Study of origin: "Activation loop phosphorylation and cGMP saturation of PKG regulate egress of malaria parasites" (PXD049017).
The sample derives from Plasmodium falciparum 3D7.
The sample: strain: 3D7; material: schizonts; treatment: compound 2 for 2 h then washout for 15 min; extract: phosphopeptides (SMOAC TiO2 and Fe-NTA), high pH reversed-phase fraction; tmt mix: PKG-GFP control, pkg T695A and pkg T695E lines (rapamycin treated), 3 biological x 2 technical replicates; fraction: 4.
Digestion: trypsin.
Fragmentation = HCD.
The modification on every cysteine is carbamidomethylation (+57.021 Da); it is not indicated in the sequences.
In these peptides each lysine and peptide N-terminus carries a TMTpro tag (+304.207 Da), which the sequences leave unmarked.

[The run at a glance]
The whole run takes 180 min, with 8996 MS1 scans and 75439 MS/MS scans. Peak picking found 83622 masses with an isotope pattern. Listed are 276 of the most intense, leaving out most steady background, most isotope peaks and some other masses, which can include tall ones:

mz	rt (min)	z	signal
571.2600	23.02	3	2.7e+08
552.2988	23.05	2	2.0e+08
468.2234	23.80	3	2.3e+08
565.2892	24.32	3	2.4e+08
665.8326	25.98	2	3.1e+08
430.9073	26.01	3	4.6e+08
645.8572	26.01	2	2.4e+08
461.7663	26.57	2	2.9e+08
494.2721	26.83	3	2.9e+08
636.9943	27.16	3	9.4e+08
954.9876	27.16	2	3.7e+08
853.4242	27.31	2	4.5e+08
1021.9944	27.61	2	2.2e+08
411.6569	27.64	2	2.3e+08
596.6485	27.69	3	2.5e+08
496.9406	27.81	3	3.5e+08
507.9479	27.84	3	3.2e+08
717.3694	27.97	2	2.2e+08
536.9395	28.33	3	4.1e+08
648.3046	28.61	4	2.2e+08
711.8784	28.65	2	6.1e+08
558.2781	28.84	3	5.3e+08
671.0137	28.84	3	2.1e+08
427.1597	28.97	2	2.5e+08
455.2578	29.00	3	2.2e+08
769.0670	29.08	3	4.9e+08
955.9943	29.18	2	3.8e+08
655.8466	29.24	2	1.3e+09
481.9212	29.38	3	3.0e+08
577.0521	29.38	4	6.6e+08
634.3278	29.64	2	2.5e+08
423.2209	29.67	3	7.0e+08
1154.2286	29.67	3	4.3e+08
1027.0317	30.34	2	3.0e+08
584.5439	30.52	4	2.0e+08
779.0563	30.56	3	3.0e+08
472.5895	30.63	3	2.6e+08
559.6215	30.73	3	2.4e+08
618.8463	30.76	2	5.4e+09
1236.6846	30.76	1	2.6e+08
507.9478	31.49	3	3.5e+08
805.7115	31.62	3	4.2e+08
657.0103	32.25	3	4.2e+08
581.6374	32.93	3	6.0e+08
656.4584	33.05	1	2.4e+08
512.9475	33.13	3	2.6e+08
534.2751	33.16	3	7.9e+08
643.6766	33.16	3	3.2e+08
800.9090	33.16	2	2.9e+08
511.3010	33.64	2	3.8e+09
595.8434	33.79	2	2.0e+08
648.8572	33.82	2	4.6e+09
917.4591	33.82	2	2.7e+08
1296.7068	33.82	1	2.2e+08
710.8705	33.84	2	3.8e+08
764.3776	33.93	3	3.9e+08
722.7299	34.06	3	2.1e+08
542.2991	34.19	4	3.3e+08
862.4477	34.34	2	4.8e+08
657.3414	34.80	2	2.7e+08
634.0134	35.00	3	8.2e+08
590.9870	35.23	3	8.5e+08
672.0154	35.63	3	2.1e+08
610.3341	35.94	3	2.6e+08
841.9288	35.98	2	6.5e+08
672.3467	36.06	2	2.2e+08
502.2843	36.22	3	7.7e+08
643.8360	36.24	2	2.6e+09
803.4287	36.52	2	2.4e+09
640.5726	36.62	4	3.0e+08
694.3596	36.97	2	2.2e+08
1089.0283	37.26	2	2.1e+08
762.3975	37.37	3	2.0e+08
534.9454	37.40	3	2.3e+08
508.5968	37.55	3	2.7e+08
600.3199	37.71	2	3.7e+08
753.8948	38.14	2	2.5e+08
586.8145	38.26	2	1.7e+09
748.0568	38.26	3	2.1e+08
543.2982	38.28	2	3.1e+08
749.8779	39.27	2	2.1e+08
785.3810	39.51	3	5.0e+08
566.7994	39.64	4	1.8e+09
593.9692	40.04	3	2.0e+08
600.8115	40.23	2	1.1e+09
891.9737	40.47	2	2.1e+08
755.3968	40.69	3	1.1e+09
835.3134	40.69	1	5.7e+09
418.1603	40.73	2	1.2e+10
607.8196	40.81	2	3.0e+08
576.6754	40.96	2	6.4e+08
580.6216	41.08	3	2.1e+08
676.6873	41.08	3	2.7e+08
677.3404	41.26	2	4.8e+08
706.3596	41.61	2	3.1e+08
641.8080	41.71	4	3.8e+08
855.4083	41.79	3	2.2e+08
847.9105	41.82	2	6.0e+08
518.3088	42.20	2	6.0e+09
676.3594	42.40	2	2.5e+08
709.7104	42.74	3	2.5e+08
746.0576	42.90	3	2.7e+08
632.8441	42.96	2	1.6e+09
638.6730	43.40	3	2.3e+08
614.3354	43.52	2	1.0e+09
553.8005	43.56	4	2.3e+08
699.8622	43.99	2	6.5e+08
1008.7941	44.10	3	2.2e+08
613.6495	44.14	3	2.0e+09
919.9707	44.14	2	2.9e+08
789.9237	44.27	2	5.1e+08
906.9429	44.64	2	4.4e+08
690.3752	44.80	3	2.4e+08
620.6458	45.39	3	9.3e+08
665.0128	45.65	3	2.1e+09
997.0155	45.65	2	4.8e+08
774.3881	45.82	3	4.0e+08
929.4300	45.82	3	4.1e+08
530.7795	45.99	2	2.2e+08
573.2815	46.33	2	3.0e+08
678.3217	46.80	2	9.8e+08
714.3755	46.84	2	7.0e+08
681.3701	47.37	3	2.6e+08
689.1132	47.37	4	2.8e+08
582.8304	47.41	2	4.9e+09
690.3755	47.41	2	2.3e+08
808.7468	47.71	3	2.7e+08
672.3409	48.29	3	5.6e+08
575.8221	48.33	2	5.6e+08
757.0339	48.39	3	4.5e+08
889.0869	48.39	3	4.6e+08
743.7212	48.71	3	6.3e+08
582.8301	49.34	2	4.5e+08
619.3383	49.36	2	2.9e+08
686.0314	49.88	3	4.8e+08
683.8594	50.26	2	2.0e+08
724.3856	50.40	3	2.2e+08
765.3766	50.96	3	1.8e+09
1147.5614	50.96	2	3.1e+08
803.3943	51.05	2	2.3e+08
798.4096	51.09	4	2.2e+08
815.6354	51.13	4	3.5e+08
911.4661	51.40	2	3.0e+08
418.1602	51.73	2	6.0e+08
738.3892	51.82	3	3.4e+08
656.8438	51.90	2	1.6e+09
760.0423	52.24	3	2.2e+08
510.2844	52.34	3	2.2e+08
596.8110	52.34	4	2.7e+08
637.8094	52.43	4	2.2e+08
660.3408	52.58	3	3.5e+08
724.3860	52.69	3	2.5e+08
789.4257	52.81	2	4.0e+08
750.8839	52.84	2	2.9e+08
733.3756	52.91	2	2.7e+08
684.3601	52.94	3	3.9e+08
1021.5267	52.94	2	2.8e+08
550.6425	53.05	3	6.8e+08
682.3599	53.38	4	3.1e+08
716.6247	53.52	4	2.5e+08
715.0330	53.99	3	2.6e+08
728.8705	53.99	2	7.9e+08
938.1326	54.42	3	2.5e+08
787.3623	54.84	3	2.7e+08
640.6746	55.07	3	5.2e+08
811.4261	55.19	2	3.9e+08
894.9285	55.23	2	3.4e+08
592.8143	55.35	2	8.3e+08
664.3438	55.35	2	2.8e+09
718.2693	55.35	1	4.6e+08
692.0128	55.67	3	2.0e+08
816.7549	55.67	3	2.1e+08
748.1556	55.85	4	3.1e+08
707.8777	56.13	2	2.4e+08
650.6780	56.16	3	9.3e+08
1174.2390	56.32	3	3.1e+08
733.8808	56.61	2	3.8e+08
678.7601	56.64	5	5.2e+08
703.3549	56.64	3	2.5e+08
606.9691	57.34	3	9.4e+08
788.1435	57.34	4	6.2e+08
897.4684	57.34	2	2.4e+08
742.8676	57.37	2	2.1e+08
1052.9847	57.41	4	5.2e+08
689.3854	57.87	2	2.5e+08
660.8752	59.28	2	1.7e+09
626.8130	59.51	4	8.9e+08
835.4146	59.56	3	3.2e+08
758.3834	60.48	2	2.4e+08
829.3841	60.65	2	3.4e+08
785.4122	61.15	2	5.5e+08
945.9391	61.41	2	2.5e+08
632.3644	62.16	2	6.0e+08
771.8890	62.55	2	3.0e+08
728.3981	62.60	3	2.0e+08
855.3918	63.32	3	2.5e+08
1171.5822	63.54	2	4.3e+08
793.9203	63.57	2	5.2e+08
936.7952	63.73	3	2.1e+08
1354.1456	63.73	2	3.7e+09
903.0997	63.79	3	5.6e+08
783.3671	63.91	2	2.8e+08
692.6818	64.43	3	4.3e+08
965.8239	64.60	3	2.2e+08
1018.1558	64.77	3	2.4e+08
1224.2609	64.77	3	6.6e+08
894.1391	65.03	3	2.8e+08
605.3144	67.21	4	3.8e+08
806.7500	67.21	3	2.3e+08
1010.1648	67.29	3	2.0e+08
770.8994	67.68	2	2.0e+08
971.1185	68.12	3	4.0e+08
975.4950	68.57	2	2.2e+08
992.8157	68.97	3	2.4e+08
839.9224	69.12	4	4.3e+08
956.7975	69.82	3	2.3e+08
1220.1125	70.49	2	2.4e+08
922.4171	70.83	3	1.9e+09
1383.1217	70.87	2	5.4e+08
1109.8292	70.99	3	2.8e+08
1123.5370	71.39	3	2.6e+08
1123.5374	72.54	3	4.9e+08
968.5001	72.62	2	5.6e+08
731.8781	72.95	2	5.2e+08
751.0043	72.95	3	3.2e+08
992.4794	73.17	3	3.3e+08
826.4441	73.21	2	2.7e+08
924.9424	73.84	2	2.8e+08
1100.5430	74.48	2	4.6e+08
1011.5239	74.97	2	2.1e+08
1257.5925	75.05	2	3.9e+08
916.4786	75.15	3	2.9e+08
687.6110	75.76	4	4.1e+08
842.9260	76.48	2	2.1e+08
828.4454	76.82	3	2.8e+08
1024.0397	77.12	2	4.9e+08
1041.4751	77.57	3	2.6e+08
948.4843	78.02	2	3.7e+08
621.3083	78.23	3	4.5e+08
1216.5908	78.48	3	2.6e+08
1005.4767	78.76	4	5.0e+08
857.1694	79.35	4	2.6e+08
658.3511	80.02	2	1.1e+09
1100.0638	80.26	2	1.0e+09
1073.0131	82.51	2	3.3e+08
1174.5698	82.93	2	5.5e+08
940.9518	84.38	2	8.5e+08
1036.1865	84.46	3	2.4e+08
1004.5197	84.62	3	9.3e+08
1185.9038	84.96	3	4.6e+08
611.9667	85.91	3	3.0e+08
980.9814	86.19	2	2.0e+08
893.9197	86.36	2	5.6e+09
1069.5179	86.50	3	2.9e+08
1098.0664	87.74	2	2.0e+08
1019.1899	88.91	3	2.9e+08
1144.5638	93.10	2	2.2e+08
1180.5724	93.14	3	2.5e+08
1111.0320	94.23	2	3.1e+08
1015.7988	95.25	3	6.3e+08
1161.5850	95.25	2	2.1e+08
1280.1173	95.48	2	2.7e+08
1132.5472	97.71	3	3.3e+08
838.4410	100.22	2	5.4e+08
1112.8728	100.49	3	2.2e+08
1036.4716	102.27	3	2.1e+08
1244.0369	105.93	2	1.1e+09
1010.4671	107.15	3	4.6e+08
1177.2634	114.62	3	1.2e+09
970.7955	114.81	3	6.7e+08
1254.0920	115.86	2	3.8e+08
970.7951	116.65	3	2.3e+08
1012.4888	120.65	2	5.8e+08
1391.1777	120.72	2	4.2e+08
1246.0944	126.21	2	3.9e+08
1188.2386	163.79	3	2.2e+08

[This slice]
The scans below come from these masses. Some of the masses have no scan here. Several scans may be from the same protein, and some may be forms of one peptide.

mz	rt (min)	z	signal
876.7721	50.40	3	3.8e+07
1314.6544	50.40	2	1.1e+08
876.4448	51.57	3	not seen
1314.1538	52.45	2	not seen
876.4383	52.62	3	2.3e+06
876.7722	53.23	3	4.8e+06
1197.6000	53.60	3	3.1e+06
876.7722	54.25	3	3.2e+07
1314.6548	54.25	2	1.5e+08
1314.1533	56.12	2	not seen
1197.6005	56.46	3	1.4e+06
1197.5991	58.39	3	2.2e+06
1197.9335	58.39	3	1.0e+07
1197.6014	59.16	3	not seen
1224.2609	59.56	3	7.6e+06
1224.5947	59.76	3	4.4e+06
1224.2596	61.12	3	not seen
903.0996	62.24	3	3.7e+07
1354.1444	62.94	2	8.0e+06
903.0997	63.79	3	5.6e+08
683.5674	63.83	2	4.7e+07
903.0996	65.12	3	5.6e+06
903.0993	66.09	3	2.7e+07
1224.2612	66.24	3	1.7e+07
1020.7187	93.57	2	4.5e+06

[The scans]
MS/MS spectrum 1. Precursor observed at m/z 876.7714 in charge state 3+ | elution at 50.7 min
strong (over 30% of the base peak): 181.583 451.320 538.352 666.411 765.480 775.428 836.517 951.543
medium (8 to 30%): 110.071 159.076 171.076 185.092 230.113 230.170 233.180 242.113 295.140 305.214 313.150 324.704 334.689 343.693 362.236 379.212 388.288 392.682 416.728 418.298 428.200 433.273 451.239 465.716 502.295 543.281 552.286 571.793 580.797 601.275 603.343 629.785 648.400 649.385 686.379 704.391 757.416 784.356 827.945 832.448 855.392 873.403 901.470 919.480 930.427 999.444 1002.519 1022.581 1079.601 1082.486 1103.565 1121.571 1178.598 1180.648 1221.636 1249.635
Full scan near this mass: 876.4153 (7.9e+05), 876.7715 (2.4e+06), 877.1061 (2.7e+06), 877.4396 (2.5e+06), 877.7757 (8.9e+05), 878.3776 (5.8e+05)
Rank 1: GAS[Phospho]TTAGSTTGATTGAN[Deamidated]AVQSK - probable
From: Knob-associated histidine-rich protein (PF3D7_0202000, Q9TY99)
Explained peaks:
int. TG: 159.076
int. TAG: 230.113
intact tag: 305.214
y3-H2O 2+: 324.704
b1: 362.236
b2: 433.273
y1: 451.320
b3-H3PO4: 502.295
y2: 538.352
b4-H3PO4: 603.343
y3-H2O: 648.400
y3-NH3: 649.385
y3: 666.411
b5-H3PO4: 704.391
y4: 765.480
b6-H3PO4: 775.428
b5-H2O: 784.356
b7-H3PO4: 832.448
y5: 836.517
b6-H2O: 855.392
b6: 873.403
b8-H3PO4: 919.480
b7: 930.427
y6: 951.543
b8-H2O: 999.444
y7: 1022.581
y8: 1079.601
b10-H3PO4: 1121.571
b11-H3PO4: 1178.598
y9: 1180.648
b12-H3PO4: 1249.635

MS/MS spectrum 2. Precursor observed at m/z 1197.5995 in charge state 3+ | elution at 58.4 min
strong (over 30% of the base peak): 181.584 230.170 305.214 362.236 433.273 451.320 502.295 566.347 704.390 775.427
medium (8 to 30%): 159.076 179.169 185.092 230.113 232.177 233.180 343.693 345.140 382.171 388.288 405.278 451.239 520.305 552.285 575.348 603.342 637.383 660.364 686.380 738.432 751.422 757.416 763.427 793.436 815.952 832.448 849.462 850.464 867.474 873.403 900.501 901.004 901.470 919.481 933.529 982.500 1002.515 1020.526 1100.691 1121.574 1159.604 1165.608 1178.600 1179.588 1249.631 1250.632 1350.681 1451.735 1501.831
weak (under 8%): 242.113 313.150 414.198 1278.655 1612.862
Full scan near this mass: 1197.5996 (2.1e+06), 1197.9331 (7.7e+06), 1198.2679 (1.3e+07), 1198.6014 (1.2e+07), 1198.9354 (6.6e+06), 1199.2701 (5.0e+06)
Rank 1: GASTTAGS[Phospho]TTGATTGANAVQSKDETADK - possible / GASTTAGST[Phospho]TGATTGANAVQSKDETADK - unlikely / GAST[Phospho]TAGSTTGATTGANAVQSKDETADK - unlikely / GASTTAGSTT[Phospho]GATTGANAVQSKDETADK - unlikely
The site of the modification is ambiguous.
From: Knob-associated histidine-rich protein (PF3D7_0202000, Q9TY99)
Explained peaks, taking the likeliest candidate:
int. AS: 159.076
int. TAG: 230.113
intact tag: 305.214
b1: 362.236
a2: 405.278
b2: 433.273
y1: 451.320
b3-H2O: 502.295
b3: 520.305
y2: 566.347
b4-H2O: 603.342
y3: 637.383
b5-H2O: 704.390
y4: 738.432
y8 2+: 751.422
int. QSKD: 763.427
b6-H2O: 775.427
b6: 793.436
b7-H2O: 832.448
y5-H2O: 849.462
b7: 850.464
y5: 867.474
y11 2+: 900.501
y11 2+ iso1: 901.004
b8-H3PO4: 919.481
y6: 982.500
b9-H3PO4: 1020.526
b10-H3PO4: 1121.574
b11-H3PO4: 1178.600
b12-H3PO4: 1249.631
b12-H3PO4 iso1: 1250.632
b13-H3PO4: 1350.681
b14-H3PO4: 1451.735
y8: 1501.831
y9-NH3: 1612.862

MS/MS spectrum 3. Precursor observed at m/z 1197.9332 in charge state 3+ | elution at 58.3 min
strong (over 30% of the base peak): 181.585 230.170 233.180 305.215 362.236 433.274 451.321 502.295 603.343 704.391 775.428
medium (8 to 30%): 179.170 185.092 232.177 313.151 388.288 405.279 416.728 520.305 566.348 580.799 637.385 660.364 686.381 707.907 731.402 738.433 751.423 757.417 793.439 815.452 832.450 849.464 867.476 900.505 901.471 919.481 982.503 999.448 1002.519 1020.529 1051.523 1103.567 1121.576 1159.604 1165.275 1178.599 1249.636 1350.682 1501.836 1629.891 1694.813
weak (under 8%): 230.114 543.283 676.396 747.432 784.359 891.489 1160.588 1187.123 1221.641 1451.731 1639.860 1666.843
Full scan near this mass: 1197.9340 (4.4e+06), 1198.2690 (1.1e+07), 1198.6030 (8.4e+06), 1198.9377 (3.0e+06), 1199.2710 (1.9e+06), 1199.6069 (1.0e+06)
Rank 1: GAST[Phospho]TAGSTTGATTGANAVQSKDETADK as its M+1 isotope - possible / GAS[Phospho]TTAGSTTGATTGANAVQSKDETADK as its M+1 isotope - unlikely / GASTT[Phospho]AGSTTGATTGANAVQSKDETADK as its M+1 isotope - unlikely
The site of the modification is ambiguous.
From: Knob-associated histidine-rich protein (PF3D7_0202000, Q9TY99)
Explained peaks, taking the likeliest candidate:
int. TAG: 230.114
intact tag: 305.215
b1: 362.236
a2: 405.279
b2: 433.274
y1: 451.321
b3-H2O: 502.295
b3: 520.305
y2: 566.348
b4-H3PO4: 603.343
y3: 637.385
b5-H3PO4: 704.391
y7 2+: 707.907
y4: 738.433
y8 2+: 751.423
b6-H3PO4: 775.428
b5-H2O: 784.359
y9 2+: 815.452
b7-H3PO4: 832.450
y5-H2O: 849.464
y5: 867.476
y11 2+: 900.505
b8-H3PO4: 919.481
y6: 982.503
b8-H2O: 999.448
b9-H3PO4: 1020.529
b10-H3PO4: 1121.576
b11-H3PO4: 1178.599
b12-H3PO4: 1249.636
b13-H3PO4: 1350.682
b14-H3PO4: 1451.731
y8: 1501.836
y9: 1629.891

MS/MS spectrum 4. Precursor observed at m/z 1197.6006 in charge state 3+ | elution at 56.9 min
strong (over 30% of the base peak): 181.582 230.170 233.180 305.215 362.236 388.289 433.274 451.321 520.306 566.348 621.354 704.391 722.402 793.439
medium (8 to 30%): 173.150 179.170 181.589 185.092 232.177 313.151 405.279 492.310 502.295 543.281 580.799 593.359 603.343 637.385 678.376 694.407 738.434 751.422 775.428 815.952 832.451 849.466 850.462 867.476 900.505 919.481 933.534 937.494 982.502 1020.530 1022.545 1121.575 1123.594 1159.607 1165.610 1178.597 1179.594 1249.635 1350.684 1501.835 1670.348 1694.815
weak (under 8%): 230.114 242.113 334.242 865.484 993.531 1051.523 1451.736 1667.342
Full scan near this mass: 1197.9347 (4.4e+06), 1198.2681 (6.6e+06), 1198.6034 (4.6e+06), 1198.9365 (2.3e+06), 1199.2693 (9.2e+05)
Rank 1: GASTTAGST[Phospho]TGATTGANAVQSKDETADK - possible / GASTTAGSTT[Phospho]GATTGANAVQSKDETADK - unlikely / GASTTAGSTTGAT[Phospho]TGANAVQSKDETADK - unlikely / GASTTAGS[Phospho]TTGATTGANAVQSKDETADK - unlikely
The site of the modification is ambiguous.
From: Knob-associated histidine-rich protein (PF3D7_0202000, Q9TY99)
Explained peaks, taking the likeliest candidate:
int. TAG: 230.114
intact tag: 305.215
a1: 334.242
b1: 362.236
a2: 405.279
b2: 433.274
y1: 451.321
a3: 492.310
b3-H2O: 502.295
b3: 520.306
y2: 566.348
a4: 593.359
b4-H2O: 603.343
b4: 621.354
y3: 637.385
a5: 694.407
b5-H2O: 704.391
b5: 722.402
y4: 738.434
y8 2+: 751.422
b6-H2O: 775.428
b6: 793.439
b7-H2O: 832.451
y5-H2O: 849.466
b7: 850.462
y5: 867.476
y11 2+: 900.505
b8-H2O: 919.481
b8: 937.494
y6: 982.502
b9-H3PO4: 1020.530
b10-H3PO4: 1121.575
b11-H3PO4: 1178.597
b11-H3PO4 iso1: 1179.594
b12-H3PO4: 1249.635
b13-H3PO4: 1350.684
b14-H3PO4: 1451.736
y8: 1501.835

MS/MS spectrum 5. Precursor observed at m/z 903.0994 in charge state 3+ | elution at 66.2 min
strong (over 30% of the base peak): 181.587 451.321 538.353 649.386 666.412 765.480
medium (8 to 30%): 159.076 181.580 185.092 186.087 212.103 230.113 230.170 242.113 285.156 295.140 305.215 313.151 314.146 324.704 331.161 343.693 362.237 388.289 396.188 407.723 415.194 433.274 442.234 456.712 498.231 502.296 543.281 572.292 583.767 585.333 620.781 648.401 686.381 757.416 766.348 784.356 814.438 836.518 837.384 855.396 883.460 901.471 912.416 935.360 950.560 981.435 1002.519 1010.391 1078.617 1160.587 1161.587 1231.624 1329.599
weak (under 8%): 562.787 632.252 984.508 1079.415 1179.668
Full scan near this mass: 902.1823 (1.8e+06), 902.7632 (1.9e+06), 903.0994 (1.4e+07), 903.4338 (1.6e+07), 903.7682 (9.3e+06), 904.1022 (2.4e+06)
Against scan 1, the neutral mass is about 78.98 Da heavier. Recurring here: scan 1's b1, b2, y1, y2, y3, y4 and y5.
Rank 1: GAS[Phospho]T[Phospho]TAGSTTGATTGANAVQSK - likely / GAS[Phospho]TT[Phospho]AGSTTGATTGANAVQSK - unlikely
The site of the modification is ambiguous.
From: Knob-associated histidine-rich protein (PF3D7_0202000, Q9TY99)
Explained peaks, taking the likeliest candidate:
int. TG: 159.076
int. AN: 186.087
int. TAG-H2O: 212.103
int. TAG: 230.113
int. NAV: 285.156
intact tag: 305.215
int. GANA: 314.146
y3-H2O 2+: 324.704
int. TTGA: 331.161
b1: 362.237
b2: 433.274
y1: 451.321
b3-H3PO4: 502.296
y2: 538.353
y3-H2O: 648.401
y3-NH3: 649.386
y3: 666.412
y4: 765.480
b5-H3PO4: 784.356
y5: 836.518
b6-H3PO4: 855.396
b7-H3PO4: 912.416
b6-H2O: 935.360
y6: 950.560
b7: 1010.391
y8: 1078.617
b8-H2O: 1079.415
y9: 1179.668
b12-H3PO4: 1329.599

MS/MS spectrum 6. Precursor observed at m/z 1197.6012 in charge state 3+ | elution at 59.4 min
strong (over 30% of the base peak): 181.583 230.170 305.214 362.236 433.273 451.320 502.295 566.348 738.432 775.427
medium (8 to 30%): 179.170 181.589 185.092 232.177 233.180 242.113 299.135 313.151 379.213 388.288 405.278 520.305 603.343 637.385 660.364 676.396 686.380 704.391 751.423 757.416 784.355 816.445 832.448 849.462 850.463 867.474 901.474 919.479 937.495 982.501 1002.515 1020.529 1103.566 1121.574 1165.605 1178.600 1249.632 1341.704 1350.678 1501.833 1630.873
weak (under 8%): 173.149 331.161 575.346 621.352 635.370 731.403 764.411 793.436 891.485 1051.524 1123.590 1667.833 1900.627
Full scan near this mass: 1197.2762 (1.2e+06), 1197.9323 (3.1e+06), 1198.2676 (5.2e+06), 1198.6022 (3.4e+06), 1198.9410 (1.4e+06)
Rank 1: GASTTAGST[Phospho]TGATTGANAVQSKDETADK - possible / GASTTAGSTT[Phospho]GATTGANAVQSKDETADK - unlikely / GASTTAGS[Phospho]TTGATTGANAVQSKDETADK - unlikely
The site of the modification is ambiguous.
From: Knob-associated histidine-rich protein (PF3D7_0202000, Q9TY99)
Explained peaks, taking the likeliest candidate:
intact tag: 305.214
int. TTAG: 331.161
b1: 362.236
a2: 405.278
b2: 433.273
y1: 451.320
b3-H2O: 502.295
b3: 520.305
y2: 566.348
b4-H2O: 603.343
b4: 621.352
int. SKD: 635.370
y3: 637.385
b5-H2O: 704.391
y4: 738.432
y8 2+: 751.423
int. SKDE: 764.411
b6-H2O: 775.427
b6: 793.436
b7-H2O: 832.448
y5-H2O: 849.462
b7: 850.463
y5: 867.474
b8-H2O: 919.479
b8: 937.495
y6: 982.501
b9-H3PO4: 1020.529
b10-H3PO4: 1121.574
b11-H3PO4: 1178.600
b12-H3PO4: 1249.632
b13-H3PO4: 1350.678
y8: 1501.833

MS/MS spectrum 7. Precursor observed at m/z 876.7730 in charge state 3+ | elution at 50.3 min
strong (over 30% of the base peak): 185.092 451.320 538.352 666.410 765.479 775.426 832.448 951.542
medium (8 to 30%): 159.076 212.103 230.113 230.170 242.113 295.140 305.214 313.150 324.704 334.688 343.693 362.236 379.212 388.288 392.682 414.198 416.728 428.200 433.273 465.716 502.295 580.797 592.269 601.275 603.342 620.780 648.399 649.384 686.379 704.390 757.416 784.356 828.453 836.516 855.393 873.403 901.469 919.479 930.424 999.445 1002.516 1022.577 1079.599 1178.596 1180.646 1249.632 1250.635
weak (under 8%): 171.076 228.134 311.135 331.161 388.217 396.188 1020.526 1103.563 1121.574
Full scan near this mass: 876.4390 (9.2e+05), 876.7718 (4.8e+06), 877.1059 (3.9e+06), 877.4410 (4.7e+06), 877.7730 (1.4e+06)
Same precursor as scan 1 and at about the same time. A modification may sit on another residue here, which would move the fragments between the two sites. Recurring here: that scan's y2, y3, y4, y5, y6, y7, y8 and y9.
Rank 1: GASTT[Phospho]AGSTTGATTGAN[Deamidated]AVQSK - probable
From: Knob-associated histidine-rich protein (PF3D7_0202000, Q9TY99)
Explained peaks:
int. AS: 159.076
int. TGA-H2O: 212.103
int. VQ: 228.134
int. TGA: 230.113
intact tag: 305.214
y3-H2O 2+: 324.704
int. TTGA: 331.161
b1: 362.236
int. N[Deamidated]AVQ: 414.198
b2: 433.273
y1: 451.320
b3-H2O: 502.295
y2: 538.352
b4-H2O: 603.342
y3-H2O: 648.399
y3-NH3: 649.384
y3: 666.410
b5-H3PO4: 704.390
y4: 765.479
b6-H3PO4: 775.426
b5-H2O: 784.356
b7-H3PO4: 832.448
y5: 836.516
b6-H2O: 855.393
b6: 873.403
b8-H3PO4: 919.479
b7: 930.424
y6: 951.542
b8-H2O: 999.445
b9-H3PO4: 1020.526
y7: 1022.577
y8: 1079.599
b10-H3PO4: 1121.574
b11-H3PO4: 1178.596
y9: 1180.646
b12-H3PO4: 1249.632
b12-H3PO4 iso1: 1250.635

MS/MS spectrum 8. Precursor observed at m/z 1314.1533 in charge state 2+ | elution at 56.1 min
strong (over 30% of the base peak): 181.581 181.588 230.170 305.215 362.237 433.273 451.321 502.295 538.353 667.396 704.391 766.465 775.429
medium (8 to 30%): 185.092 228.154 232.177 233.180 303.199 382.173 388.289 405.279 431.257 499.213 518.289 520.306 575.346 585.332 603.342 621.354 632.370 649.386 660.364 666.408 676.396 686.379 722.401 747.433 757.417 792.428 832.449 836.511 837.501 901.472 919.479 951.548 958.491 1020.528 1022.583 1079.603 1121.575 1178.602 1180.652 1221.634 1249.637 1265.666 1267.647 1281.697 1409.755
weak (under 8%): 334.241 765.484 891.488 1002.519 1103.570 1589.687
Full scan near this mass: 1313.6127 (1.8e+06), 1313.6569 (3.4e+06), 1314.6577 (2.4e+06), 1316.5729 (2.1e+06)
Rank 1: GASTTAGS[Phospho]TTGATTGANAVQSK - possible / GASTTAGSTTGATT[Phospho]GANAVQSK - unlikely / GASTT[Phospho]AGSTTGATTGANAVQSK - unlikely / GASTTAGSTTGAT[Phospho]TGANAVQSK - unlikely
The site of the modification is ambiguous.
From: Knob-associated histidine-rich protein (PF3D7_0202000, Q9TY99)
Explained peaks, taking the likeliest candidate:
intact tag: 305.215
a1: 334.241
b1: 362.237
a2: 405.279
b2: 433.273
y1: 451.321
b3-H2O: 502.295
b3: 520.306
y2: 538.353
b4-H2O: 603.342
b4: 621.354
y3-NH3: 649.386
y3: 666.408
b5-H2O: 704.391
b5: 722.401
y4: 765.484
b6-H2O: 775.429
b7-H2O: 832.449
y5: 836.511
b8-H3PO4: 919.479
b9-H3PO4: 1020.528
b10-H3PO4: 1121.575
b11-H3PO4: 1178.602
b12-H3PO4: 1249.637

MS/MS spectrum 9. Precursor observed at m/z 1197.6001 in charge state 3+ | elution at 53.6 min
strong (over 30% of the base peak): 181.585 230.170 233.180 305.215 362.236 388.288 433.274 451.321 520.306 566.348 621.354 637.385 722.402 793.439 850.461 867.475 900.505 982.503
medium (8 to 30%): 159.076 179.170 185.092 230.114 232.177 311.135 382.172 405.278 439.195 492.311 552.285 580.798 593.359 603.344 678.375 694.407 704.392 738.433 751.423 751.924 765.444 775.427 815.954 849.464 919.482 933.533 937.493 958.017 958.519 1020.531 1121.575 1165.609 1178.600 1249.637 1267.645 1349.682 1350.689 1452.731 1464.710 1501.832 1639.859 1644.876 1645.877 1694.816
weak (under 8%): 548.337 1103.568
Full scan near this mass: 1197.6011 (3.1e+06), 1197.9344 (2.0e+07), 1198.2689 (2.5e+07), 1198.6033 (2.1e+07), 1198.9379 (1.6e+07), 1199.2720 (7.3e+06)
Rank 1: GASTTAGSTT[Phospho]GATTGANAVQSKDETADK - unlikely / GASTTAGSTTGAT[Phospho]TGANAVQSKDETADK - unlikely / GASTTAGST[Phospho]TGATTGANAVQSKDETADK - unlikely / GASTTAGSTTGATT[Phospho]GANAVQSKDETADK - unlikely
The site of the modification is ambiguous.
From: Knob-associated histidine-rich protein (PF3D7_0202000, Q9TY99)
Explained peaks, taking the likeliest candidate:
int. AS: 159.076
int. TAG: 230.114
intact tag: 305.215
b1: 362.236
a2: 405.278
b2: 433.274
y1: 451.321
a3: 492.311
b3: 520.306
y2-H2O: 548.337
y2: 566.348
a4: 593.359
b4-H2O: 603.344
b4: 621.354
y3: 637.385
a5: 694.407
b5-H2O: 704.392
b5: 722.402
y4: 738.433
y8 2+: 751.423
y8 2+ iso1: 751.924
a6: 765.444
b6-H2O: 775.427
b6: 793.439
y5-H2O: 849.464
b7: 850.461
y5: 867.475
y11 2+: 900.505
b8-H2O: 919.482
b8: 937.493
y6: 982.503
b9-H2O: 1020.531
b10-H3PO4: 1121.575
b11-H3PO4: 1178.600
b12-H3PO4: 1249.637
b13-H3PO4: 1350.689
y8: 1501.832

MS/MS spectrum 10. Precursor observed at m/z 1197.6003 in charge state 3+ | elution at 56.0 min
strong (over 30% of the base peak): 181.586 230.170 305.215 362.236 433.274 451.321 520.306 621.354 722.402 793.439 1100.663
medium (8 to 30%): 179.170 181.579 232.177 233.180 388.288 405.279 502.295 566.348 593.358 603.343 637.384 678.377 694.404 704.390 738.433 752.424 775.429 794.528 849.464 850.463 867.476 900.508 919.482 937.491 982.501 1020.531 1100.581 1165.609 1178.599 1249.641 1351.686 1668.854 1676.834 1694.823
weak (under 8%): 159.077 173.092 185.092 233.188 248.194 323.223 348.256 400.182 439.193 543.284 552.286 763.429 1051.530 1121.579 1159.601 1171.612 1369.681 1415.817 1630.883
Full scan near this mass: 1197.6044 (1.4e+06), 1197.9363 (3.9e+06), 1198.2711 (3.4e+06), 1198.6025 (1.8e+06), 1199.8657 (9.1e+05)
Rank 1: GASTTAGSTT[Phospho]GATTGANAVQSKDETADK - possible / GASTTAGST[Phospho]TGATTGANAVQSKDETADK - unlikely / GASTTAGS[Phospho]TTGATTGANAVQSKDETADK - unlikely / GASTTAGSTTGAT[Phospho]TGANAVQSKDETADK - unlikely
The site of the modification is ambiguous.
From: Knob-associated histidine-rich protein (PF3D7_0202000, Q9TY99)
Explained peaks, taking the likeliest candidate:
int. AS: 159.077
int. TA: 173.092
intact tag: 305.215
b1: 362.236
a2: 405.279
b2: 433.274
y1: 451.321
b3-H2O: 502.295
b3: 520.306
y2: 566.348
a4: 593.358
b4-H2O: 603.343
b4: 621.354
y3: 637.384
a5: 694.404
b5-H2O: 704.390
b5: 722.402
y4: 738.433
int. QSKD: 763.429
b6-H2O: 775.429
b6: 793.439
y5-H2O: 849.464
b7: 850.463
y5: 867.476
y11 2+: 900.508
b8-H2O: 919.482
b8: 937.491
y6: 982.501
b9-H2O: 1020.531
b10-H3PO4: 1121.579
b11-H3PO4: 1178.599
b12-H3PO4: 1249.641

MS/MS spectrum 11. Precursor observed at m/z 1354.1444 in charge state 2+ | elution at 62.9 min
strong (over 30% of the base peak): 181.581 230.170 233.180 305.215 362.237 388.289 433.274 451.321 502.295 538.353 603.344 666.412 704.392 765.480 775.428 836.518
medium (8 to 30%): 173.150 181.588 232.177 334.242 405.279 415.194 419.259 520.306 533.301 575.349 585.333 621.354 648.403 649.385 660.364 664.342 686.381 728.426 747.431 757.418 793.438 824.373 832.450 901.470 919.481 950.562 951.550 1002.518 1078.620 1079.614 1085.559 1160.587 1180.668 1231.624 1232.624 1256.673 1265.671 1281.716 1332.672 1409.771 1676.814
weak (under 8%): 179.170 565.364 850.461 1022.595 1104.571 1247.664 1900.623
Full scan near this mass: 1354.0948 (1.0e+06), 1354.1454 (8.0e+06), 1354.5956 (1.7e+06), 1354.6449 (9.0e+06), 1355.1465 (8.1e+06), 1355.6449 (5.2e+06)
Rank 1: GASTTAGS[Phospho]TTGATT[Phospho]GANAVQSK - unlikely / GASTTAGS[Phospho]T[Phospho]TGATTGANAVQSK - unlikely / GASTTAGS[Phospho]TTGAT[Phospho]TGANAVQSK - unlikely / GASTTAGS[Phospho]TT[Phospho]GATTGANAVQSK - unlikely
The site of the modification is ambiguous.
From: Knob-associated histidine-rich protein (PF3D7_0202000, Q9TY99), if the peptide is right
Explained peaks, taking the likeliest candidate:
intact tag: 305.215
a1: 334.242
b1: 362.237
a2: 405.279
b2: 433.274
y1: 451.321
b3-H2O: 502.295
b3: 520.306
y2: 538.353
b4-H2O: 603.344
b4: 621.354
y3-H2O: 648.403
y3-NH3: 649.385
y3: 666.412
b5-H2O: 704.392
y4: 765.480
b6-H2O: 775.428
b6: 793.438
b7-H2O: 832.450
y5: 836.518
b7: 850.461
b8-H3PO4: 919.481
y6: 950.562
y8: 1078.620
y8 iso1: 1079.614

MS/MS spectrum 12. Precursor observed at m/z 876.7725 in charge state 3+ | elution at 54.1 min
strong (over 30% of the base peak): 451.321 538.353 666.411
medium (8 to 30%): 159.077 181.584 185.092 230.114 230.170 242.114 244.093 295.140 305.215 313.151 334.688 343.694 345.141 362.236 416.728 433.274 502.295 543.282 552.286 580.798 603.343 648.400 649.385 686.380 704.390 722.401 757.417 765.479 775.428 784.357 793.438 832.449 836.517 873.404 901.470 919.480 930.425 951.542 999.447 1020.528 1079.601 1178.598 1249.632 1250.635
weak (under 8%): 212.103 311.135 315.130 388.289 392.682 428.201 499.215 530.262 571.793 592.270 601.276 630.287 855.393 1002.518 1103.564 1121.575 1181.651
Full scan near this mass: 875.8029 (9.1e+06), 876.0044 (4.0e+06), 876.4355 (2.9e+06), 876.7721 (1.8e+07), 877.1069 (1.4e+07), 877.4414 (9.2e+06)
Same precursor as scan 7, but 4 min later. The peaks in common include that scan's b7, y1, y2, y3, y4, y5, y6 and y8.
Rank 1: GASTT[Phospho]AGSTTGATTGAN[Deamidated]AVQSK - probable
From: Knob-associated histidine-rich protein (PF3D7_0202000, Q9TY99)
Explained peaks:
int. AS: 159.077
int. TGA-H2O: 212.103
int. TGA: 230.114
int. GAN[Deamidated]: 244.093
intact tag: 305.215
int. GAN[Deamidated]A: 315.130
int. TGAN[Deamidated]: 345.141
b1: 362.236
b2: 433.274
y1: 451.321
b3-H2O: 502.295
y2: 538.353
b4-H2O: 603.343
y3-H2O: 648.400
y3-NH3: 649.385
y3: 666.411
b5-H3PO4: 704.390
y4: 765.479
b6-H3PO4: 775.428
b5-H2O: 784.357
b7-H3PO4: 832.449
y5: 836.517
b6-H2O: 855.393
b6: 873.404
b8-H3PO4: 919.480
b7: 930.425
y6: 951.542
b8-H2O: 999.447
b9-H3PO4: 1020.528
y8: 1079.601
b10-H3PO4: 1121.575
b11-H3PO4: 1178.598
b12-H3PO4: 1249.632
b12-H3PO4 iso1: 1250.635

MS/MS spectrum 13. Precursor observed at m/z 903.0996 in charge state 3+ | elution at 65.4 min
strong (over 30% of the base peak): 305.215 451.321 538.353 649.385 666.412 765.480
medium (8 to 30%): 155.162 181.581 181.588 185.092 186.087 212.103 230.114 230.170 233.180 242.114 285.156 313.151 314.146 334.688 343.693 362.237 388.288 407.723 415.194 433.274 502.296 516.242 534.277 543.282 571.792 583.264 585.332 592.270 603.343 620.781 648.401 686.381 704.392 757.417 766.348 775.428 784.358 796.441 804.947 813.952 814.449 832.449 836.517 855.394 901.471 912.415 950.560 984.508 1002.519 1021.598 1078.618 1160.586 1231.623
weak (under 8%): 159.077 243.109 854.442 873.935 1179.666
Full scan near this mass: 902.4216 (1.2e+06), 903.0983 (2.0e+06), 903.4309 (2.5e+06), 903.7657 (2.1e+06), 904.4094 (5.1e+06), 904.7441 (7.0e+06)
Rank 1: GAS[Phospho]TTAGS[Phospho]TTGATTGANAVQSK - possible / GAS[Phospho]TTAGST[Phospho]TGATTGANAVQSK - unlikely / GAS[Phospho]TTAGSTT[Phospho]GATTGANAVQSK - unlikely / GAS[Phospho]TTAGSTTGAT[Phospho]TGANAVQSK - unlikely
The site of the modification is ambiguous.
From: Knob-associated histidine-rich protein (PF3D7_0202000, Q9TY99)
Explained peaks, taking the likeliest candidate:
int. TG: 159.077
int. AN: 186.087
int. TAG-H2O: 212.103
int. TAG: 230.114
int. GAN: 243.109
int. NAV: 285.156
intact tag: 305.215
int. GANA: 314.146
b1: 362.237
b2: 433.274
y1: 451.321
b3-H3PO4: 502.296
y2: 538.353
b4-H3PO4: 603.343
y3-H2O: 648.401
y3-NH3: 649.385
y3: 666.412
b5-H3PO4: 704.392
y4: 765.480
b6-H3PO4: 775.428
b5-H2O: 784.358
b7-H3PO4: 832.449
y5: 836.517
b6-H2O: 855.394
b7-H2O: 912.415
y6: 950.560
y7: 1021.598
y8: 1078.618
y9: 1179.666

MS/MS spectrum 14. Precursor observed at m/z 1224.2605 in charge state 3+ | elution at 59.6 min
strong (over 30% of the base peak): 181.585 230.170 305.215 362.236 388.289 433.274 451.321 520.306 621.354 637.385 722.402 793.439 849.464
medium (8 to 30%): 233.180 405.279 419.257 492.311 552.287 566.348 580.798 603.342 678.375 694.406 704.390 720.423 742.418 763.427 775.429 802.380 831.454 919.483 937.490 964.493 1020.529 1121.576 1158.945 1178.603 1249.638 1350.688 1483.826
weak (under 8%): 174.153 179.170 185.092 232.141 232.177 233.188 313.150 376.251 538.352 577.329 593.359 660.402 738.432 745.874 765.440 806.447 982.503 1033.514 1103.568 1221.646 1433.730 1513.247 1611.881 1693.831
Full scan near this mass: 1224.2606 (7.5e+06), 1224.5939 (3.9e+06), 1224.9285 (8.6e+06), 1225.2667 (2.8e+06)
Rank 1: GASTTAGSTT[Phospho]GATTGANAVQSKDET[Phospho]ADK - unlikely / GASTTAGST[Phospho]TGATTGANAVQSKDET[Phospho]ADK - unlikely / GASTTAGSTT[Phospho]GATTGANAVQS[Phospho]KDETADK - unlikely / GASTTAGST[Phospho]TGATTGANAVQS[Phospho]KDETADK - unlikely
The site of the modification is ambiguous.
From: Knob-associated histidine-rich protein (PF3D7_0202000, Q9TY99), if the peptide is right
Explained peaks, taking the likeliest candidate:
intact tag: 305.215
b1: 362.236
a2: 405.279
b2: 433.274
y1: 451.321
a3: 492.311
b3: 520.306
y2: 566.348
a4: 593.359
b4-H2O: 603.342
b4: 621.354
y3: 637.385
a5: 694.406
b5-H2O: 704.390
y4-H3PO4: 720.423
b5: 722.402
y8-H3PO4 2+: 742.418
int. QSKD: 763.427
a6: 765.440
b6-H2O: 775.429
b6: 793.439
y9-H3PO4 2+: 806.447
y5-H3PO4: 849.464
b8-H2O: 919.483
b8: 937.490
y6-H3PO4: 964.493
b9-H2O: 1020.529
b10-H3PO4: 1121.576
b11-H3PO4: 1178.603
b12-H3PO4: 1249.638
b13-H3PO4: 1350.688
y8-H3PO4: 1483.826
y9-H3PO4: 1611.881
b17-H3PO4: 1693.831

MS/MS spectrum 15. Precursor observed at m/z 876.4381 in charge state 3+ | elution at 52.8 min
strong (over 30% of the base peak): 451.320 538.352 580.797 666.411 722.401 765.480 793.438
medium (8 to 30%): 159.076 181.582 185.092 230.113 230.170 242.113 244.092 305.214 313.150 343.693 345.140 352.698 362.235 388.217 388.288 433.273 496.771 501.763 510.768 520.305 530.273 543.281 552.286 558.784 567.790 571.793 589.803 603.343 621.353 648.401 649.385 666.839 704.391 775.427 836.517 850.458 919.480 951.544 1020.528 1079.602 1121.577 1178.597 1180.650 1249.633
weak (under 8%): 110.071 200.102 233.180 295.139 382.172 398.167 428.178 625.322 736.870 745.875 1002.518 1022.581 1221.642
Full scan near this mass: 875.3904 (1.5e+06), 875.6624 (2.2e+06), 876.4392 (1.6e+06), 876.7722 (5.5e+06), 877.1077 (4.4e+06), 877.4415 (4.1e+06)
Against scan 1, the neutral mass is about 1.00 Da lighter. Shared peaks include that scan's b1, b2, y1, y2, y3, y4 and y5.
Rank 1: GASTTAGS[Phospho]TTGATTGANAVQSK - probable / GASTTAGST[Phospho]TGATTGANAVQSK - unlikely
The site of the modification is ambiguous.
From: Knob-associated histidine-rich protein (PF3D7_0202000, Q9TY99)
Explained peaks, taking the likeliest candidate:
int. AS: 159.076
int. TAG: 230.113
intact tag: 305.214
b1: 362.235
b2: 433.273
y1: 451.320
b3: 520.305
y2: 538.352
b4-H2O: 603.343
b4: 621.353
y3-H2O: 648.401
y3-NH3: 649.385
y3: 666.411
b5-H2O: 704.391
b5: 722.401
y4: 765.480
b6-H2O: 775.427
b6: 793.438
y5: 836.517
b7: 850.458
b8-H3PO4: 919.480
b9-H3PO4: 1020.528
b10-H3PO4: 1121.577
b11-H3PO4: 1178.597
b12-H3PO4: 1249.633

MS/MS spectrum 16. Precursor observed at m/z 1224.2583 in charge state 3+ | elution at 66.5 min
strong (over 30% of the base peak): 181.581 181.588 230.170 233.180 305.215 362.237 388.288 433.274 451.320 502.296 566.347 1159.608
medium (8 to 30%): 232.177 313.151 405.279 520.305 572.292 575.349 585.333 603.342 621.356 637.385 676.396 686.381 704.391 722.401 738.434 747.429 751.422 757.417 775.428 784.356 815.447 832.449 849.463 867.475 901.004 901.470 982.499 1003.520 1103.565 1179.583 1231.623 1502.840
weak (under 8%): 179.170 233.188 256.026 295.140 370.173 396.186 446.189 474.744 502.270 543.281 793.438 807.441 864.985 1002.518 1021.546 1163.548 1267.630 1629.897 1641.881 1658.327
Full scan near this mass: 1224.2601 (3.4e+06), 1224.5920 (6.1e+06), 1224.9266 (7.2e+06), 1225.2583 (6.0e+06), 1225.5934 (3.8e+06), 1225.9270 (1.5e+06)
Rank 1: GASTTAGS[Phospho]T[Phospho]TGATTGANAVQSKDETADK - unlikely / GASTTAGS[Phospho]TT[Phospho]GATTGANAVQSKDETADK - unlikely / GASTTAGS[Phospho]TTGAT[Phospho]TGANAVQSKDETADK - unlikely / GASTTAGS[Phospho]TTGATT[Phospho]GANAVQSKDETADK - unlikely
The site of the modification is ambiguous.
From: Knob-associated histidine-rich protein (PF3D7_0202000, Q9TY99), if the peptide is right
Explained peaks, taking the likeliest candidate:
intact tag: 305.215
b1: 362.237
a2: 405.279
b2: 433.274
y1: 451.320
b3-H2O: 502.296
b3: 520.305
y2: 566.347
b4-H2O: 603.342
b4: 621.356
y3: 637.385
b5-H2O: 704.391
b5: 722.401
y4: 738.434
y8 2+: 751.422
b6-H2O: 775.428
b6: 793.438
y9 2+: 815.447
b7-H2O: 832.449
y5-H2O: 849.463
y10 2+: 864.985
y5: 867.475
y6: 982.499
y14 2+: 1021.546
y9: 1629.897

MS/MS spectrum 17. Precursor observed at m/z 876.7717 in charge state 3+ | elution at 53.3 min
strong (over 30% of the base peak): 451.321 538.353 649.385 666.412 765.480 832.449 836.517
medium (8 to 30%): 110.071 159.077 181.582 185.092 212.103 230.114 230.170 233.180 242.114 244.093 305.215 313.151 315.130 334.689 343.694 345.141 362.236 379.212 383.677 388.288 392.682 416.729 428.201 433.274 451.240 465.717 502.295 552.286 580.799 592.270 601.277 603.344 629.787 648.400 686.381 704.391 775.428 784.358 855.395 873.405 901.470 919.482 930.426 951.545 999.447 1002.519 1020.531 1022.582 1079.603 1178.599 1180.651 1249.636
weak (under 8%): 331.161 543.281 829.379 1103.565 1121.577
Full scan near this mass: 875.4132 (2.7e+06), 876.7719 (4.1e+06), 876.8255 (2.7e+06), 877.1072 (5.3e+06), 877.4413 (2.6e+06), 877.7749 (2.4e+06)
Same precursor as scan 1, but 3 min later. A modification may sit on another residue here, which would move the fragments between the two sites. Shared peaks include scan 1's y2, y3, y4, y5, y6, y7, y8 and y9.
Rank 1: GAST[Phospho]TAGSTTGATTGAN[Deamidated]AVQSK - probable
From: Knob-associated histidine-rich protein (PF3D7_0202000, Q9TY99)
Explained peaks:
int. AS: 159.077
int. TAG-H2O: 212.103
int. TAG: 230.114
int. GAN[Deamidated]: 244.093
intact tag: 305.215
int. GAN[Deamidated]A: 315.130
int. TTGA: 331.161
int. TGAN[Deamidated]: 345.141
b1: 362.236
b2: 433.274
y1: 451.321
b3-H2O: 502.295
y2: 538.353
b4-H3PO4: 603.344
y3-H2O: 648.400
y3-NH3: 649.385
y3: 666.412
b5-H3PO4: 704.391
y4: 765.480
b6-H3PO4: 775.428
b5-H2O: 784.358
b7-H3PO4: 832.449
y5: 836.517
b6-H2O: 855.395
b6: 873.405
b8-H3PO4: 919.482
b7: 930.426
y6: 951.545
b8-H2O: 999.447
b9-H3PO4: 1020.531
y7: 1022.582
y8: 1079.603
b10-H3PO4: 1121.577
b11-H3PO4: 1178.599
y9: 1180.651
b12-H3PO4: 1249.636

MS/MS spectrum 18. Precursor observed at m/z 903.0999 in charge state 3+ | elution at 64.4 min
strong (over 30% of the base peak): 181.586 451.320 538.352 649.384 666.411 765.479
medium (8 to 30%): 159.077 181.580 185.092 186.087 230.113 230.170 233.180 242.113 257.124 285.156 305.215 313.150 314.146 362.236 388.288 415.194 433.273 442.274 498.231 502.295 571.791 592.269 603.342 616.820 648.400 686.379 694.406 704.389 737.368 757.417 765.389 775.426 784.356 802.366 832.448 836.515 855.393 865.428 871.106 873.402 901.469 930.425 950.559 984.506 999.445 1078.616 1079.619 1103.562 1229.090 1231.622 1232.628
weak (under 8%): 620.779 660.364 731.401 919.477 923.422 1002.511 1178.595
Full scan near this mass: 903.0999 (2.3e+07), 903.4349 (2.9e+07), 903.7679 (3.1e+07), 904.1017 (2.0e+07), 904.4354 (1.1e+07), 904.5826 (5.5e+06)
Rank 1: GAS[Phospho]TTAGSTTGAT[Phospho]TGANAVQSK - possible / GAS[Phospho]TTAGSTTGATT[Phospho]GANAVQSK - unlikely / GAS[Phospho]TTAGSTT[Phospho]GATTGANAVQSK - unlikely / GAS[Phospho]TTAGST[Phospho]TGATTGANAVQSK - unlikely
The site of the modification is ambiguous.
From: Knob-associated histidine-rich protein (PF3D7_0202000, Q9TY99)
Explained peaks, taking the likeliest candidate:
int. TG: 159.077
int. AN: 186.087
int. TAG: 230.113
int. ANA: 257.124
int. NAV: 285.156
intact tag: 305.215
int. GANA: 314.146
b1: 362.236
b2: 433.273
y1: 451.320
b3-H3PO4: 502.295
y2: 538.352
b4-H3PO4: 603.342
y3-H2O: 648.400
y3-NH3: 649.384
y3: 666.411
b5-H3PO4: 704.389
y4: 765.479
b6-H3PO4: 775.426
b5-H2O: 784.356
b5: 802.366
b7-H3PO4: 832.448
y5: 836.515
b6-H2O: 855.393
b6: 873.402
b8-H3PO4: 919.477
b7: 930.425
y6: 950.559
b8-H2O: 999.445
y8: 1078.616
y8 iso1: 1079.619
b11-H3PO4: 1178.595

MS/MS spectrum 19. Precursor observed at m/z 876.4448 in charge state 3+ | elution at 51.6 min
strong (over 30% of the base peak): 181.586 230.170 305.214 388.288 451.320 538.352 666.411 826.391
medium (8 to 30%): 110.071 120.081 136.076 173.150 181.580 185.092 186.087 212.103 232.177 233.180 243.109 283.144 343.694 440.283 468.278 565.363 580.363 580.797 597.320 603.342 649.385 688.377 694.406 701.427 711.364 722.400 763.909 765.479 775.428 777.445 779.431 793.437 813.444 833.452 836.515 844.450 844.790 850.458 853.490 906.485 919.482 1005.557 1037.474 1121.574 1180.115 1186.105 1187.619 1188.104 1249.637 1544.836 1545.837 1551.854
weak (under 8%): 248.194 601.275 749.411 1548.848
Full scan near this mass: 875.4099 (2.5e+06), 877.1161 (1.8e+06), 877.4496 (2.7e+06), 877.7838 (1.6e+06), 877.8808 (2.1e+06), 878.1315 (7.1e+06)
The same precursor as scan 15. Shared peaks include that scan's b5, b6, b7, y1, y2, y3, y4 and y5.
Rank 1: GASTTAGS[Phospho]TTGATTGANAVQSK - likely / GASTTAGST[Phospho]TGATTGANAVQSK - unlikely / GASTTAGSTT[Phospho]GATTGANAVQSK - unlikely
The site of the modification is ambiguous.
From: Knob-associated histidine-rich protein (PF3D7_0202000, Q9TY99)
Explained peaks, taking the likeliest candidate:
int. GAN: 243.109
intact tag: 305.214
y1: 451.320
y2: 538.352
b4-H2O: 603.342
y3-NH3: 649.385
y3: 666.411
a5: 694.406
b5: 722.400
y4: 765.479
b6-H2O: 775.428
b6: 793.437
y5: 836.515
b7: 850.458
b8-H3PO4: 919.482
b10-H3PO4: 1121.574
b12-H3PO4: 1249.637

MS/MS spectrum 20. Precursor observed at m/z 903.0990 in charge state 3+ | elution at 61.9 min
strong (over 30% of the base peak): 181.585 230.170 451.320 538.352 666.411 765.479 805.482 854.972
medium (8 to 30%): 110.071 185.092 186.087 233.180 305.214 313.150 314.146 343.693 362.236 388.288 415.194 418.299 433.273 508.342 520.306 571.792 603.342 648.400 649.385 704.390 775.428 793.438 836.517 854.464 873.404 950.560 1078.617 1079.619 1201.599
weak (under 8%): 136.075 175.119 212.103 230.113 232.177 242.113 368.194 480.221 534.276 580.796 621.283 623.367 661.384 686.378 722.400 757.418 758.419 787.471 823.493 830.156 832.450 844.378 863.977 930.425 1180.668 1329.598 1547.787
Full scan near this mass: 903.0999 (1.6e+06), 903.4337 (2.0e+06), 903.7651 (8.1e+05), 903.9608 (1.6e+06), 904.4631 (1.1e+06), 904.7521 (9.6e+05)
Rank 1: GAST[Phospho]TAGS[Phospho]TTGATTGANAVQSK - unlikely / GASTT[Phospho]AGS[Phospho]TTGATTGANAVQSK - unlikely / GAST[Phospho]TAGST[Phospho]TGATTGANAVQSK - unlikely / GAST[Phospho]TAGSTT[Phospho]GATTGANAVQSK - unlikely
The site of the modification is ambiguous.
From: Knob-associated histidine-rich protein (PF3D7_0202000, Q9TY99), if the peptide is right
Explained peaks, taking the likeliest candidate:
int. AN: 186.087
int. TAG-H2O: 212.103
int. TAG: 230.113
intact tag: 305.214
int. GANA: 314.146
b1: 362.236
b2: 433.273
y1: 451.320
b3: 520.306
y2: 538.352
b4-H3PO4: 603.342
y3-H2O: 648.400
y3-NH3: 649.385
y3: 666.411
b5-H3PO4: 704.390
y4: 765.479
b6-H3PO4: 775.428
b7-H3PO4: 832.450
y5: 836.517
b6: 873.404
b7: 930.425
y6: 950.560
y8: 1078.617
y8 iso1: 1079.619
b12-H3PO4: 1329.598

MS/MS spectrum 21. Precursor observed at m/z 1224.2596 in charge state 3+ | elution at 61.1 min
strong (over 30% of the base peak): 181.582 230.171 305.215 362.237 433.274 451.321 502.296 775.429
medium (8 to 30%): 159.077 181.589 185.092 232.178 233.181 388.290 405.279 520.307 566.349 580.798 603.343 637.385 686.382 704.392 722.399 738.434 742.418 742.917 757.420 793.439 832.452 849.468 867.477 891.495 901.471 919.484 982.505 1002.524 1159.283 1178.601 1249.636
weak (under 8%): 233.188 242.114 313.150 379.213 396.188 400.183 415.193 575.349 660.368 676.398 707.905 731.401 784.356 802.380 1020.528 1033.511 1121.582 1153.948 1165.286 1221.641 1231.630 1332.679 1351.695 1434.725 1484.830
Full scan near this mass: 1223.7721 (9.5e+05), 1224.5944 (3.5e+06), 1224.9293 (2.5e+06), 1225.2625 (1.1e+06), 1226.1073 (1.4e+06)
Rank 1: GASTTAGS[Phospho]TTGATTGANAVQS[Phospho]KDETADK - possible / GAS[Phospho]TTAGSTTGATTGANAVQS[Phospho]KDETADK - unlikely / GAST[Phospho]TAGSTTGATTGANAVQS[Phospho]KDETADK - unlikely / GASTT[Phospho]AGSTTGATTGANAVQS[Phospho]KDETADK - unlikely
The site of the modification is ambiguous.
From: Knob-associated histidine-rich protein (PF3D7_0202000, Q9TY99), if the peptide is right
Explained peaks, taking the likeliest candidate:
int. AS: 159.077
intact tag: 305.215
b1: 362.237
a2: 405.279
b2: 433.274
y1: 451.321
b3-H2O: 502.296
b3: 520.307
y2: 566.349
b4-H2O: 603.343
y3: 637.385
b5-H2O: 704.392
y7 2+: 707.905
b5: 722.399
y4: 738.434
y8-H3PO4 2+: 742.418
y8-H3PO4 2+ iso1: 742.917
b6-H2O: 775.429
b6: 793.439
b7-H2O: 832.452
y5-H2O: 849.468
y5: 867.477
y11-H3PO4 2+: 891.495
b8-H3PO4: 919.484
y6: 982.505
b9-H3PO4: 1020.528
b10-H3PO4: 1121.582
b11-H3PO4: 1178.601
b12-H3PO4: 1249.636

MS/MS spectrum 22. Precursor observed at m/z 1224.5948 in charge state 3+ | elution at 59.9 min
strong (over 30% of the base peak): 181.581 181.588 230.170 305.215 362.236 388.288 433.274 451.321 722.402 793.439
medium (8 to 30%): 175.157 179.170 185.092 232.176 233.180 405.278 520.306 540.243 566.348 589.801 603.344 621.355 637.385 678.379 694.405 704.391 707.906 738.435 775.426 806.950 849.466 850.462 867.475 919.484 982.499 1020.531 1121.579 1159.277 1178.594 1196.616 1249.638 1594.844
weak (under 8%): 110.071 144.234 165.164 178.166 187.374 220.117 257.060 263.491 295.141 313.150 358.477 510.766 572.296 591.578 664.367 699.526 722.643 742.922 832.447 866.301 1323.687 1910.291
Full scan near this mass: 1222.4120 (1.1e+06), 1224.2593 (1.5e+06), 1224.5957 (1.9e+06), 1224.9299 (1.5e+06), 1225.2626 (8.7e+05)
Rank 1: GASTTAGS[Phospho]TTGATTGANAVQS[Phospho]KDETADK as its M+1 isotope - unlikely / GASTTAGS[Phospho]TTGATT[Phospho]GANAVQSKDETADK as its M+1 isotope - unlikely / GASTTAGS[Phospho]TTGAT[Phospho]TGANAVQSKDETADK as its M+1 isotope - unlikely / GASTTAGST[Phospho]TGATTGANAVQS[Phospho]KDETADK as its M+1 isotope - unlikely
The site of the modification is ambiguous.
From: Knob-associated histidine-rich protein (PF3D7_0202000, Q9TY99), if the peptide is right
Explained peaks, taking the likeliest candidate:
intact tag: 305.215
b1: 362.236
a2: 405.278
b2: 433.274
y1: 451.321
b3: 520.306
y2: 566.348
b4-H2O: 603.344
b4: 621.355
y3: 637.385
a5: 694.405
b5-H2O: 704.391
y7 2+: 707.906
b5: 722.402
y4: 738.435
b6-H2O: 775.426
b6: 793.439
b7-H2O: 832.447
y5-H2O: 849.466
b7: 850.462
y5: 867.475
b8-H3PO4: 919.484
y6: 982.499
b9-H3PO4: 1020.531
b10-H3PO4: 1121.579
b11-H3PO4: 1178.594
b12-H3PO4: 1249.638

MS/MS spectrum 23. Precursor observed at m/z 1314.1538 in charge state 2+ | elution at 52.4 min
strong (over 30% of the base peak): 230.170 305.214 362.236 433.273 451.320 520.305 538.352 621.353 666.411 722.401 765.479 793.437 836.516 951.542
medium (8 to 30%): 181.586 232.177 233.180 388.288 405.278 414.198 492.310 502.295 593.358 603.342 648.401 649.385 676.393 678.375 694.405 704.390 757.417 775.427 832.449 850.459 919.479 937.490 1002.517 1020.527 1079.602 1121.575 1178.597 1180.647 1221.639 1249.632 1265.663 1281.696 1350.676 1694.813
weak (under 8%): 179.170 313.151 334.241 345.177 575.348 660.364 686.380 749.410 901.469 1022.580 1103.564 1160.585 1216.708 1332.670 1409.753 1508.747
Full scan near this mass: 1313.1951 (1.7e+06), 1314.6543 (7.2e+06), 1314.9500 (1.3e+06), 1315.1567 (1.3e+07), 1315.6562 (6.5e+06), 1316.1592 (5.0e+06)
Rank 1: GASTTAGST[Phospho]TGATTGANAVQSK - possible / GASTTAGSTT[Phospho]GATTGANAVQSK - unlikely / GASTTAGS[Phospho]TTGATTGANAVQSK - unlikely / GASTTAGSTTGAT[Phospho]TGANAVQSK - unlikely
The site of the modification is ambiguous.
From: Knob-associated histidine-rich protein (PF3D7_0202000, Q9TY99)
Explained peaks, taking the likeliest candidate:
intact tag: 305.214
a1: 334.241
b1: 362.236
a2: 405.278
b2: 433.273
y1: 451.320
a3: 492.310
b3-H2O: 502.295
b3: 520.305
y2: 538.352
a4: 593.358
b4-H2O: 603.342
b4: 621.353
y3-H2O: 648.401
y3-NH3: 649.385
y3: 666.411
a5: 694.405
b5-H2O: 704.390
b5: 722.401
y4: 765.479
b6-H2O: 775.427
b6: 793.437
b7-H2O: 832.449
y5: 836.516
b7: 850.459
b8-H2O: 919.479
b8: 937.490
b9-H3PO4: 1020.527
b10-H3PO4: 1121.575
b11-H3PO4: 1178.597
b12-H3PO4: 1249.632
b13-H3PO4: 1350.676
b15-H3PO4: 1508.747

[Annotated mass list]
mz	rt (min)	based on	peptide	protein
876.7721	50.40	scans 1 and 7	GAS[Phospho]TTAGSTTGATTGAN[Deamidated]AVQSK	Knob-associated histidine-rich protein (Q9TY99)
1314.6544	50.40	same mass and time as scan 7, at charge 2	GASTT[Phospho]AGSTTGATTGAN[Deamidated]AVQSK	Knob-associated histidine-rich protein (Q9TY99)
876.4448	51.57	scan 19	GASTTAGS[Phospho]TTGATTGANAVQSK (site uncertain)	Knob-associated histidine-rich protein (Q9TY99)
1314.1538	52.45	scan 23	GASTTAGST[Phospho]TGATTGANAVQSK (site uncertain)	Knob-associated histidine-rich protein (Q9TY99)
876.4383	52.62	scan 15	GASTTAGS[Phospho]TTGATTGANAVQSK (site uncertain)	Knob-associated histidine-rich protein (Q9TY99)
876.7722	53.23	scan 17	GAST[Phospho]TAGSTTGATTGAN[Deamidated]AVQSK	Knob-associated histidine-rich protein (Q9TY99)
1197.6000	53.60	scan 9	GASTTAGSTT[Phospho]GATTGANAVQSKDETADK (site uncertain)	Knob-associated histidine-rich protein (Q9TY99)
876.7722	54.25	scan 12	GASTT[Phospho]AGSTTGATTGAN[Deamidated]AVQSK	Knob-associated histidine-rich protein (Q9TY99)
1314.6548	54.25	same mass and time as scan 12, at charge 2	GASTT[Phospho]AGSTTGATTGAN[Deamidated]AVQSK	Knob-associated histidine-rich protein (Q9TY99)
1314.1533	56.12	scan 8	GASTTAGS[Phospho]TTGATTGANAVQSK (site uncertain)	Knob-associated histidine-rich protein (Q9TY99)
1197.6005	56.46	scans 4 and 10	GASTTAGST[Phospho]TGATTGANAVQSKDETADK (site uncertain)	Knob-associated histidine-rich protein (Q9TY99)
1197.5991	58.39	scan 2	GASTTAGS[Phospho]TTGATTGANAVQSKDETADK (site uncertain)	Knob-associated histidine-rich protein (Q9TY99)
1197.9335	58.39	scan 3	GAST[Phospho]TAGSTTGATTGANAVQSKDETADK as its M+1 isotope (site uncertain)	Knob-associated histidine-rich protein (Q9TY99)
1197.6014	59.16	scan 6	GASTTAGST[Phospho]TGATTGANAVQSKDETADK (site uncertain)	Knob-associated histidine-rich protein (Q9TY99)
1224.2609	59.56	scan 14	GASTTAGSTT[Phospho]GATTGANAVQSKDET[Phospho]ADK (only a guess)	Knob-associated histidine-rich protein (Q9TY99), if the peptide is right
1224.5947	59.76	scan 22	GASTTAGS[Phospho]TTGATTGANAVQS[Phospho]KDETADK as its M+1 isotope (only a guess)	Knob-associated histidine-rich protein (Q9TY99), if the peptide is right
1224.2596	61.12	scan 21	GASTTAGS[Phospho]TTGATTGANAVQS[Phospho]KDETADK (only a guess)	Knob-associated histidine-rich protein (Q9TY99), if the peptide is right
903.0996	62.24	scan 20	GAST[Phospho]TAGS[Phospho]TTGATTGANAVQSK (only a guess)	Knob-associated histidine-rich protein (Q9TY99), if the peptide is right
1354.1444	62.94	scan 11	GASTTAGS[Phospho]TTGATT[Phospho]GANAVQSK (only a guess)	Knob-associated histidine-rich protein (Q9TY99), if the peptide is right
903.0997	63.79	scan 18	GAS[Phospho]TTAGSTTGAT[Phospho]TGANAVQSK (site uncertain)	Knob-associated histidine-rich protein (Q9TY99)
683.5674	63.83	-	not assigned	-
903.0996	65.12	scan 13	GAS[Phospho]TTAGS[Phospho]TTGATTGANAVQSK (site uncertain)	Knob-associated histidine-rich protein (Q9TY99)
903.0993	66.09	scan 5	GAS[Phospho]T[Phospho]TAGSTTGATTGANAVQSK (site uncertain)	Knob-associated histidine-rich protein (Q9TY99)
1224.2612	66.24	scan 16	GASTTAGS[Phospho]T[Phospho]TGATTGANAVQSKDETADK (only a guess)	Knob-associated histidine-rich protein (Q9TY99), if the peptide is right
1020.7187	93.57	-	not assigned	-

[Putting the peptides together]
- Scans 1, 2, 3, 4, 5, 6, 7, 8, 9, 10, 12, 13, 15, 17, 18, 19 and 23: 2 peptides of Knob-associated histidine-rich protein (PF3D7_0202000, Q9TY99). These scans cover residues 596-623 of its 654 residues. Scans 11, 14, 16, 20, 21 and 22 may belong here too.